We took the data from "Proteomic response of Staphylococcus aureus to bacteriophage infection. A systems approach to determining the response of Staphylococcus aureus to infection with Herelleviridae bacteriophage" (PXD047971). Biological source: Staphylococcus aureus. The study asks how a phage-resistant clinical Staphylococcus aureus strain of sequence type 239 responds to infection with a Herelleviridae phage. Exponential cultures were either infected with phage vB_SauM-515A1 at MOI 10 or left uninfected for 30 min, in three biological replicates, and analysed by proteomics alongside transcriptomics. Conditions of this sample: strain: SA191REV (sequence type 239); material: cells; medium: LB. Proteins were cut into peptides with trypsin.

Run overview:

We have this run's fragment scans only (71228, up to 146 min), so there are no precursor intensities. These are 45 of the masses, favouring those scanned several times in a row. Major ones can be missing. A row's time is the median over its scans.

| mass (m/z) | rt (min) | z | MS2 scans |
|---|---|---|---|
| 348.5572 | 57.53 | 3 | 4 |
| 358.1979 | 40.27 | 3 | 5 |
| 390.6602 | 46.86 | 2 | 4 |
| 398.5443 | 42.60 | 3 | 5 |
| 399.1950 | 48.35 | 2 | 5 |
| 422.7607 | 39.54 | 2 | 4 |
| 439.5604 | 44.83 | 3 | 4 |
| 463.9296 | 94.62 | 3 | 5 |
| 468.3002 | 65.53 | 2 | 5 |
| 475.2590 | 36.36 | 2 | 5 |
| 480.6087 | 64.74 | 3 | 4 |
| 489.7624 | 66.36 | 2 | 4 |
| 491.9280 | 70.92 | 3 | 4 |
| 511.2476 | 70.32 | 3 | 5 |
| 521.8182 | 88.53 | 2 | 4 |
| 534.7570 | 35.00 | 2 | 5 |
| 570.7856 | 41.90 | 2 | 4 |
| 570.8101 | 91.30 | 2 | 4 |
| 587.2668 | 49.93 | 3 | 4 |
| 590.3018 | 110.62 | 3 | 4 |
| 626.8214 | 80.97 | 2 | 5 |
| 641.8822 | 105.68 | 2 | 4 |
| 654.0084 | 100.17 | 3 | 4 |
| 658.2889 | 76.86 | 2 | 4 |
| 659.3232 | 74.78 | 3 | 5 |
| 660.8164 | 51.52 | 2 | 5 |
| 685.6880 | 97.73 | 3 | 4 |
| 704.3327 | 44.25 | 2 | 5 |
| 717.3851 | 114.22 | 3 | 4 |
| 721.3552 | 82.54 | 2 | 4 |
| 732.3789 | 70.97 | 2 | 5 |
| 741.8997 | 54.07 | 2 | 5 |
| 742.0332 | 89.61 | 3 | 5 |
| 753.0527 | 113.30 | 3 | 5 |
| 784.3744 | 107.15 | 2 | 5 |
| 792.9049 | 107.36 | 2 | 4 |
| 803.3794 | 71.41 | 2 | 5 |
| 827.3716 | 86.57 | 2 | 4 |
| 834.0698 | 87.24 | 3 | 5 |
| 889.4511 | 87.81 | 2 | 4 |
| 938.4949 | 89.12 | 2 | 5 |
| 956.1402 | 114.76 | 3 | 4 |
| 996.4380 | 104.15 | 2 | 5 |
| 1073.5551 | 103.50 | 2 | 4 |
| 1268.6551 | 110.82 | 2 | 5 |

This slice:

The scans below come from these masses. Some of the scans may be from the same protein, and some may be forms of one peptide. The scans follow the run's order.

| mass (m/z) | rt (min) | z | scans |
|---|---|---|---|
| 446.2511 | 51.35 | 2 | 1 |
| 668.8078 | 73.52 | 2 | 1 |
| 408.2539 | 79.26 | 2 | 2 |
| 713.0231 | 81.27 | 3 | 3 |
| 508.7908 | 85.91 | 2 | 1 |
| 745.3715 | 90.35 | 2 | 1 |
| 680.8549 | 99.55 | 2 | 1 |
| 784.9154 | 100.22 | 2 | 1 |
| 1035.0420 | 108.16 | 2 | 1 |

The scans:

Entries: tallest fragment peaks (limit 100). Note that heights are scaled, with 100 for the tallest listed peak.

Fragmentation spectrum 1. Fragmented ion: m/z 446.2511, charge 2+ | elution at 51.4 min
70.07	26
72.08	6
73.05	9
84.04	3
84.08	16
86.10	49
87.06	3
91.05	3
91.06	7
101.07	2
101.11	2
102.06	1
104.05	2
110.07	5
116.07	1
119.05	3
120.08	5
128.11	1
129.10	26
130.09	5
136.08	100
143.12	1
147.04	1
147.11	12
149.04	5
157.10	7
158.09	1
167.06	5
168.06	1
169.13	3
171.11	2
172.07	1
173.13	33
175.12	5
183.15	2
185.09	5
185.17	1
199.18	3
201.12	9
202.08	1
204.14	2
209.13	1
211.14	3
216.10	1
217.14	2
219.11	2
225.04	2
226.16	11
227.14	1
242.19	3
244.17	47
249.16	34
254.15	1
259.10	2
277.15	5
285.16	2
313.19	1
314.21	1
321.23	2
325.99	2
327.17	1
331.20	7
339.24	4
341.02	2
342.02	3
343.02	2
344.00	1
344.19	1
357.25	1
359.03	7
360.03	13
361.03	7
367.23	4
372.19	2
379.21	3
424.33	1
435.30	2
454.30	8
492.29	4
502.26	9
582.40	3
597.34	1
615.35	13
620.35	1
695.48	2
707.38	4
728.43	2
Assignments:
* 70.07 = imm. P
* 84.08 = imm. K-NH3
* 86.10 = imm. L/I
* 87.06 = imm. N
* 101.11 = imm. K
* 129.10 = y1-H2O+
* 130.09 = y1-NH3+
* 136.08 = imm. Y
* 143.12 = internal LG-CO
* 147.11 = y1+
* 157.10 = internal SP-CO
* 171.11 = internal LG
* 172.07 = internal GN
* 185.09 = internal SP
* 202.08 = internal NS
* 226.16 = y2-H2O+
* 227.14 = y2-NH3+
* 244.17 = y2+
* 249.16 = a2+
* 259.10 = internal GNS
* 277.15 = b2+
* 285.16 = internal LGN
* 313.19 = y3-H2O+
* 331.20 = y3+
* 372.19 = internal LGNS
* 502.26 = y5+
* 597.34 = y6-H2O+
* 615.35 = y6+
* 728.43 = y7+
Rank 1: YLLGNSPK
Confidence: 0.99
Lower-ranked matches: none in contention
Source protein: Alpha/beta hydrolase (NCTC5664_01729, A0A380DUS4)

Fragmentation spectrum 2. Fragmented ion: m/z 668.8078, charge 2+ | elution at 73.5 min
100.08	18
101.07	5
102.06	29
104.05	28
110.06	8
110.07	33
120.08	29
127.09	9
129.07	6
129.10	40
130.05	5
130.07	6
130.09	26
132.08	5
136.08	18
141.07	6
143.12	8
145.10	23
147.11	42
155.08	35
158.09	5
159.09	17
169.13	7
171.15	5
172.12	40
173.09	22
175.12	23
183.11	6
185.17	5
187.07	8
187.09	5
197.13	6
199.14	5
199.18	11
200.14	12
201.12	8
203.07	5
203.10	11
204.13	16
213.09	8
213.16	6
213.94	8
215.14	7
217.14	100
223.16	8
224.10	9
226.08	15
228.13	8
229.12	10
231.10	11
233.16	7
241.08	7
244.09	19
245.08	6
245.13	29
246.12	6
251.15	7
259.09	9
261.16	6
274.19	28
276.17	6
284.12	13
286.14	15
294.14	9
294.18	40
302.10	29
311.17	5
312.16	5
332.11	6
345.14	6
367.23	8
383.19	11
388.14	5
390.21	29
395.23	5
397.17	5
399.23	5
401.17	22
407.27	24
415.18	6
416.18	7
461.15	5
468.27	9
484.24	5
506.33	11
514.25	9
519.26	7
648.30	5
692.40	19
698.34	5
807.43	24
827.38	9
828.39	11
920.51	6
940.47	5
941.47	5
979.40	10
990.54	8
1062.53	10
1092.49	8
Assignments:
* 102.06 = imm. E
* 104.05 = imm. M
* 129.10 = y1-H2O+
* 130.09 = y1-NH3+
* 147.11 = y1+
* 159.09 = imm. W
* 204.13 = y2+
* 217.14 = a2+
* 245.13 = b2+
* 332.11 = internal SDE
* 388.14 = internal EEE
* 390.21 = y3+
* 461.15 = internal SDEE
* 519.26 = y4+
* 648.30 = y5+
* 979.40 = y8+
* 1092.49 = y9+
Rank 1: MLLSDEEEWGK
Confidence: 0.99
Lower-ranked matches: none in contention
Source protein: Replication initiation protein (repC, P03064)

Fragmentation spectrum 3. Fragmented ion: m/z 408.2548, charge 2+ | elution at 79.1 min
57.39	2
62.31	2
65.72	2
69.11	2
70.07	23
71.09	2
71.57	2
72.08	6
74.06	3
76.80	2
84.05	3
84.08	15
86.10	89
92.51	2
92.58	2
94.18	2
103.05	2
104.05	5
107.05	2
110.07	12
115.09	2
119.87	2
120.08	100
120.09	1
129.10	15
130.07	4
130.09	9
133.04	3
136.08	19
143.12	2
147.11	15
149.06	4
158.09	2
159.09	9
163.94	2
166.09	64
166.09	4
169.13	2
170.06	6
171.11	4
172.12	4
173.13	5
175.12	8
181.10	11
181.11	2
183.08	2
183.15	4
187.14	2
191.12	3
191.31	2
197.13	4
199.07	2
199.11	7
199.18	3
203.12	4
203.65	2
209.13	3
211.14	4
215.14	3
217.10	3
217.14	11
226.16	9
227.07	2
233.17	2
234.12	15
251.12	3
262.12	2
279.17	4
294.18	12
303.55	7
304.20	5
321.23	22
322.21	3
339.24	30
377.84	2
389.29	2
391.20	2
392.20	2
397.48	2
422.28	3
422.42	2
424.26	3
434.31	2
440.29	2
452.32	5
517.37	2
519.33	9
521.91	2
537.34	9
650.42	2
Assignments:
* 70.07 = imm. P
* 74.06 = imm. T
* 84.08 = imm. K-NH3
* 86.10 = imm. L/I
* 120.08 = imm. F
* 166.09 = y1+
* 171.11 = internal PT-CO
* 181.10 = internal PT-H2O
* 183.15 = internal PI-CO
* 187.14 = internal TL-CO
* 197.13 = internal TL-H2O
* 199.11 = internal PT
* 209.13 = b2-NH3+
* 211.14 = internal PI
* 215.14 = internal TL
* 226.16 = b2+
* 279.17 = y2+
* 321.23 = b3-H2O+
* 322.21 = b3-NH3+
* 339.24 = b3+
* 519.33 = b5-H2O+
* 537.34 = b5+
* 650.42 = b6+
Rank 1: KPIPTLF
Confidence: 0.70
Lower-ranked matches: none in contention
Source protein: Alpha/beta hydrolase (NCTC5664_01729, A0A380DUS4), if the peptide is right

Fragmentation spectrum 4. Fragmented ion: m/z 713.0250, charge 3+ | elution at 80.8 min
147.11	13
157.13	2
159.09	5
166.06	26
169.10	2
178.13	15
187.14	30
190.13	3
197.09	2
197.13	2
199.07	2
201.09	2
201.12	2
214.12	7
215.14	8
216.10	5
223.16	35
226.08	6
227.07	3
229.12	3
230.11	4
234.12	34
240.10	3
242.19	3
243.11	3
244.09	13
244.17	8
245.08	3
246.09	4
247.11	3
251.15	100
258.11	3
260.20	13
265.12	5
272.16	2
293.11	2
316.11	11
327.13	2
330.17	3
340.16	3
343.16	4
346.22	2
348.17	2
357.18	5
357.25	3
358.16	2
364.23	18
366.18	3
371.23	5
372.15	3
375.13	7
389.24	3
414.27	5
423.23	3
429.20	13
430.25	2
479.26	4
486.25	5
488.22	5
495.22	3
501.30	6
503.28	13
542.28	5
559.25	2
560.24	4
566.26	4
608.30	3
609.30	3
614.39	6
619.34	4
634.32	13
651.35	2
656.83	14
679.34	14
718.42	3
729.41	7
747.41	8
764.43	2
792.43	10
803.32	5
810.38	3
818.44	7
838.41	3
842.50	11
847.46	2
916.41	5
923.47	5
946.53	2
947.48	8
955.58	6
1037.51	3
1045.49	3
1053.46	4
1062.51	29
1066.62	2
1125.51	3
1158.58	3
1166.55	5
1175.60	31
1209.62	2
Assignments: no ion series assigned
Rank 1: no confident match
A peptide near this m/z would explain some peaks: LHIDEALMNELK, 2+, precursor 713.37. Ions: y1+ 147.11, b2+ 251.15, y2+ 260.20, b3+ 364.23, y3+ 389.24, b4+ 479.26, y4+ 503.28, b5+ 608.30, y5+ 634.32, b6+ 679.34, y6+ 747.41, b7+ 792.43, y7+ 818.44, b8+ 923.47, y8+ 947.48, b9+ 1037.51, y9+ 1062.51, b10+ 1166.55, y10+ 1175.60

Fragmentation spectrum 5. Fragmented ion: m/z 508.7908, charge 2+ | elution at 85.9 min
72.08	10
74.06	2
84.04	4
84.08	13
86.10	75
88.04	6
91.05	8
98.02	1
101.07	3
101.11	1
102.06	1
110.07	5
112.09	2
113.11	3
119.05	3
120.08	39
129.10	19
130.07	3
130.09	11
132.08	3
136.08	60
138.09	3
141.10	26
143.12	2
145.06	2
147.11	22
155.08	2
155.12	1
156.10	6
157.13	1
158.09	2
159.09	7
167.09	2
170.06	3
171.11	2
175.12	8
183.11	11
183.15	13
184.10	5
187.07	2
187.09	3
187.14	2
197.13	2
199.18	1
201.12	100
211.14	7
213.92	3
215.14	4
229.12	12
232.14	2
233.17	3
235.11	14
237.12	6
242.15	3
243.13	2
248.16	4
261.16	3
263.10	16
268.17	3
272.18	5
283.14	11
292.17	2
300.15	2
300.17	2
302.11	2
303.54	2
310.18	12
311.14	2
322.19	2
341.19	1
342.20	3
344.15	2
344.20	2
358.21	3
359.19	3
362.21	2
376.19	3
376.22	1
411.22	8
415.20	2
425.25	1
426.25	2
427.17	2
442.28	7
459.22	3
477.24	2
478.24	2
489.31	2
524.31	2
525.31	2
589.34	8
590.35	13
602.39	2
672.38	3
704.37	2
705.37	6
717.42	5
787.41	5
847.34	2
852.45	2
Assignments:
* 74.06 = imm. T
* 84.04 = imm. Q-NH3
* 84.08 = imm. K-NH3
* 86.10 = imm. L/I
* 88.04 = imm. D
* 101.07 = imm. Q
* 101.11 = imm. K
* 129.10 = y1-H2O+
* 130.09 = y1-NH3+
* 147.11 = y1+
* 159.09 = imm. W
* 248.16 = y2+
* 272.18 = a2+
* 300.17 = b2+
* 358.21 = y3-H2O+
* 359.19 = y3-NH3+
* 376.22 = y3+
* 415.20 = b3+
* 489.31 = y4+
* 602.39 = y5+
* 717.42 = y6+
Rank 1: LWDILQTK
Confidence: 0.99
Lower-ranked matches: none in contention
Source protein: Replication initiation protein (repC, P03064) (or a close relative)

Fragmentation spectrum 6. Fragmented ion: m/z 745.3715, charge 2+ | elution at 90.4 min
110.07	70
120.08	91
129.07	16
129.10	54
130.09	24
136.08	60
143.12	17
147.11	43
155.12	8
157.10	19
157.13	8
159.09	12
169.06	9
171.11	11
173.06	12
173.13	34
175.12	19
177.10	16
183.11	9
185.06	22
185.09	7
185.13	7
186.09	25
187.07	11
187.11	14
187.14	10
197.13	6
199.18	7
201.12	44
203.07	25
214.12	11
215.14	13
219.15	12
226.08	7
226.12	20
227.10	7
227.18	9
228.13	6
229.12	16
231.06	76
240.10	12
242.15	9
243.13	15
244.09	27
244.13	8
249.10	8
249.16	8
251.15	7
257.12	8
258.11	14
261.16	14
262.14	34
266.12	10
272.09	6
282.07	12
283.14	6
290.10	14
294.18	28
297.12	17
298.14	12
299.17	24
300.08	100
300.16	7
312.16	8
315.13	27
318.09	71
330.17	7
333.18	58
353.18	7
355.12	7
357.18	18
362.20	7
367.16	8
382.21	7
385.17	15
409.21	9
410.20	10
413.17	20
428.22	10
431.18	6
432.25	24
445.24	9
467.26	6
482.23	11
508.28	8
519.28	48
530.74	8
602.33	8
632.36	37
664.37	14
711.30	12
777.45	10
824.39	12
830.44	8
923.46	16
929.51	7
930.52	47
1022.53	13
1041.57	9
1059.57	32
Assignments:
* 129.10 = y1-H2O+
* 130.09 = y1-NH3+
* 147.11 = y1+
* 203.07 = a2+
* 231.06 = b2+
* 244.13 = y2-H2O+
* 262.14 = y2+
* 290.10 = a3+
* 297.12 = internal EGQ-H2O
* 299.17 = internal GQI
* 300.08 = b3-H2O+
* 300.16 = internal LEG
* 312.16 = internal SLE-H2O
* 315.13 = internal EGQ
* 318.09 = b3+
* 330.17 = internal SLE
* 333.18 = y3+
* 413.17 = b4-H2O+
* 428.22 = internal LEGQ
* 431.18 = b4+
* 432.25 = y4+
* 519.28 = y5+
* 632.36 = y6+
* 930.52 = y9+
* 1041.57 = y10-H2O+
* 1059.57 = y10+
Rank 1: DDSLEGQILSVADK
Confidence: 0.99
Lower-ranked matches: none in contention
Source protein: Hydrolase (yfbR, A0AAJ4YW04)

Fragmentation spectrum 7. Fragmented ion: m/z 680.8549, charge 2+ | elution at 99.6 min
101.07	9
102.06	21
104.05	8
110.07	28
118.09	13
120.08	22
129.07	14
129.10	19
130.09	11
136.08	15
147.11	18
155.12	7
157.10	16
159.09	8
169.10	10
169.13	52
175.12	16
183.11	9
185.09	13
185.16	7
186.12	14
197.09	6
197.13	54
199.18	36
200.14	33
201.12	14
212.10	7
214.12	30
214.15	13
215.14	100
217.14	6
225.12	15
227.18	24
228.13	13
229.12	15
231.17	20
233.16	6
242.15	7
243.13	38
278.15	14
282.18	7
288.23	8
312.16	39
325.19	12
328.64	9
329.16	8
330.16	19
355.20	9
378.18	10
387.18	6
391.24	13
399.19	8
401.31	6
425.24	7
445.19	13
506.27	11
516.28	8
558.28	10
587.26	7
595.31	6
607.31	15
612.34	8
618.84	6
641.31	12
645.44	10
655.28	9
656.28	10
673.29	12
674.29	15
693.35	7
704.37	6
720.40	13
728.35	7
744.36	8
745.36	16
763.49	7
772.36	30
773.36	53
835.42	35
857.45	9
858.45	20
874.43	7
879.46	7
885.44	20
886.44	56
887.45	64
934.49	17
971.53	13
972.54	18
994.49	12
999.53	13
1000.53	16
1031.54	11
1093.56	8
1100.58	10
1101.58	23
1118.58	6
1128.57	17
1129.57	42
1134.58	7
Assignments:
* 102.06 = a1+
* 104.05 = imm. M
* 129.10 = y1-H2O+
* 130.09 = y1-NH3+
* 147.11 = y1+
* 215.14 = a2+
* 225.12 = b2-H2O+
* 243.13 = b2+
* 278.15 = y2+
* 312.16 = b3-H2O+
* 330.16 = b3+
* 391.24 = y3+
* 399.19 = internal SPVD
* 425.24 = internal PVDL
* 445.19 = internal DLTD
* 506.27 = y4+
* 516.28 = y9++
* 607.31 = y5+
* 641.31 = b6+
* 720.40 = y6+
* 835.42 = y7+
* 934.49 = y8+
* 1031.54 = y9+
* 1118.58 = y10+
Rank 1: EISPVDLTDLMK
Confidence: 0.99
Lower-ranked matches: none in contention
Source protein: Replication initiation protein (repC, P03064)
Probably co-isolated: RGDGAESVIIELV, 2+, precursor 679.37. Ions: y1+ 118.09, y2+ 231.17, b3+ 329.16, b7+ 673.29, b8+ 772.36, b9+ 885.44

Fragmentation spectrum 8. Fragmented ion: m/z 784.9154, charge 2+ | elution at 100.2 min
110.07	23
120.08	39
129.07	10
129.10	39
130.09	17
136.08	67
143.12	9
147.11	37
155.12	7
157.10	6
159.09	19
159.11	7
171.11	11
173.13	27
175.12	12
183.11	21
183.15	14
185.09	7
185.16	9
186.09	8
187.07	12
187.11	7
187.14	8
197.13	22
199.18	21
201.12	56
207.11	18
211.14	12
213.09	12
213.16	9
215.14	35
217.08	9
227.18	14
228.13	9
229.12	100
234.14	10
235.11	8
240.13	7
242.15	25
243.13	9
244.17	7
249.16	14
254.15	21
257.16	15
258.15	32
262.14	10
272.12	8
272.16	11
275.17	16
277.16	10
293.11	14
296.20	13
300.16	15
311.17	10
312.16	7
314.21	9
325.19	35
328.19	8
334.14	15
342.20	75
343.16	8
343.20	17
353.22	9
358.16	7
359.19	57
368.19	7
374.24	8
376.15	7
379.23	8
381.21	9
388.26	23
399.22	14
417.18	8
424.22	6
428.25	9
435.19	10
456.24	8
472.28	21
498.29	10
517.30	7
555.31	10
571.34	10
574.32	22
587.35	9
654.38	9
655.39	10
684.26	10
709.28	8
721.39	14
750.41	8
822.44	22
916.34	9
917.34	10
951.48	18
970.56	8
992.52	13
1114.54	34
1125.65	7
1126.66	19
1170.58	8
Assignments:
* 120.08 = imm. F
* 129.10 = y1-H2O+
* 130.09 = y1-NH3+
* 136.08 = imm. Y
* 147.11 = y1+
* 201.12 = a2+
* 229.12 = b2+
* 257.16 = y2-H2O+
* 258.15 = y2-NH3+
* 275.17 = y2+
* 300.16 = internal GEI
* 314.21 = a3+
* 334.14 = internal FGE
* 342.20 = b3+
* 388.26 = y3+
* 435.19 = internal ETFG
* 517.30 = y4+
* 574.32 = y5+
* 721.39 = y6+
* 822.44 = y7+
* 951.48 = y8+
* 1114.54 = y9+
Rank 1: IDLLYETFGEIQK
Confidence: 0.99
Lower-ranked matches: none in contention
Source protein: Hydrolase (yfbR, A0AAJ4YW04)
Probably co-isolated: AGITVGVADIVVLPDK, 2+, precursor 783.96. Ions: b2+ 129.07, b3+ 242.15, y2+ 262.14, y3+ 359.19, y4+ 472.28, y5+ 571.34, y11+ 1125.65

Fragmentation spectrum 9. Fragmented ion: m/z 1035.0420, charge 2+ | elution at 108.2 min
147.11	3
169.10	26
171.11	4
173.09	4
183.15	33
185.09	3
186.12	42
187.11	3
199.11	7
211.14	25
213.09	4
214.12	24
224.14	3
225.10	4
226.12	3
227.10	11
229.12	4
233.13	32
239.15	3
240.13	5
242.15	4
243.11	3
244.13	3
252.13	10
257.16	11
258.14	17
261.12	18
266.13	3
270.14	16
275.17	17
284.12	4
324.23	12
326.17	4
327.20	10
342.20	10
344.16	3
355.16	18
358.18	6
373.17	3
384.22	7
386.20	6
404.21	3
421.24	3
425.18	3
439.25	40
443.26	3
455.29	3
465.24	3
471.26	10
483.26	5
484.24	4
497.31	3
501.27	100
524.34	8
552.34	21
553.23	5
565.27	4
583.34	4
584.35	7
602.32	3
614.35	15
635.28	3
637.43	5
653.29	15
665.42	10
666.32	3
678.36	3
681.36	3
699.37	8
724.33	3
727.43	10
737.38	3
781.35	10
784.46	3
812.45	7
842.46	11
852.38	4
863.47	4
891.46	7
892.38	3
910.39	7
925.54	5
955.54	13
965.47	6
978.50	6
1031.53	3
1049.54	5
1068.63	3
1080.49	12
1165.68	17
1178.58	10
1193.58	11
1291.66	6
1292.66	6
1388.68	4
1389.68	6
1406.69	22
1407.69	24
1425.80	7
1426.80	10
Compared with scan 8, this peptide measures about 500.25 Da heavier. The peaks in common include scan 8's y1+ and y2+. Shifted by that mass: scan 8's b3+ to 842.46 (b8+ here).
Assignments:
* 147.11 = y1+
* 169.10 = b2-H2O+
* 187.11 = b2+
* 240.13 = b3-H2O+
* 257.16 = y2-H2O+
* 258.14 = b3+
* 275.17 = y2+
* 342.20 = internal IDL
* 355.16 = b4-H2O+
* 373.17 = b4+
* 455.29 = internal IDLL
* 483.26 = b5-H2O+
* 484.24 = b5-NH3+
* 501.27 = b5+
* 614.35 = b6+
* 842.46 = b8+
* 955.54 = b9+
Rank 1: SVADKIDLLYETFGEIQK
Confidence: 0.95
Lower-ranked matches: none in contention
Source protein: Hydrolase (yfbR, A0AAJ4YW04)

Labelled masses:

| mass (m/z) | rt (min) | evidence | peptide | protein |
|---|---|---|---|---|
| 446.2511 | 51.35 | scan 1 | YLLGNSPK | Alpha/beta hydrolase (A0A380DUS4) |
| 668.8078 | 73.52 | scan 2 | MLLSDEEEWGK | repC |
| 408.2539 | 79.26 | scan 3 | KPIPTLF (uncertain) | Alpha/beta hydrolase (A0A380DUS4), if the peptide is right |
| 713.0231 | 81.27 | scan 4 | unknown | - |
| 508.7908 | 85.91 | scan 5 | LWDILQTK | repC (or a close relative) |
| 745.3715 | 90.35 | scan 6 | DDSLEGQILSVADK | yfbR |
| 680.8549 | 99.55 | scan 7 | EISPVDLTDLMK | repC |
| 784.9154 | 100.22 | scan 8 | IDLLYETFGEIQK | yfbR |
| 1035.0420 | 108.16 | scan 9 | SVADKIDLLYETFGEIQK | yfbR |

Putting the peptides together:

- Scans 2, 5 and 7: 3 peptides of Replication initiation protein (repC, P03064). These scans cover residues 74-81, 253-263 and 278-289 of its 314 residues. 1 of the peptides could also come from a close relative.
- Scans 6, 8 and 9: 3 peptides of Hydrolase (yfbR, A0AAJ4YW04). These scans cover residues 125-151 of its 216 residues.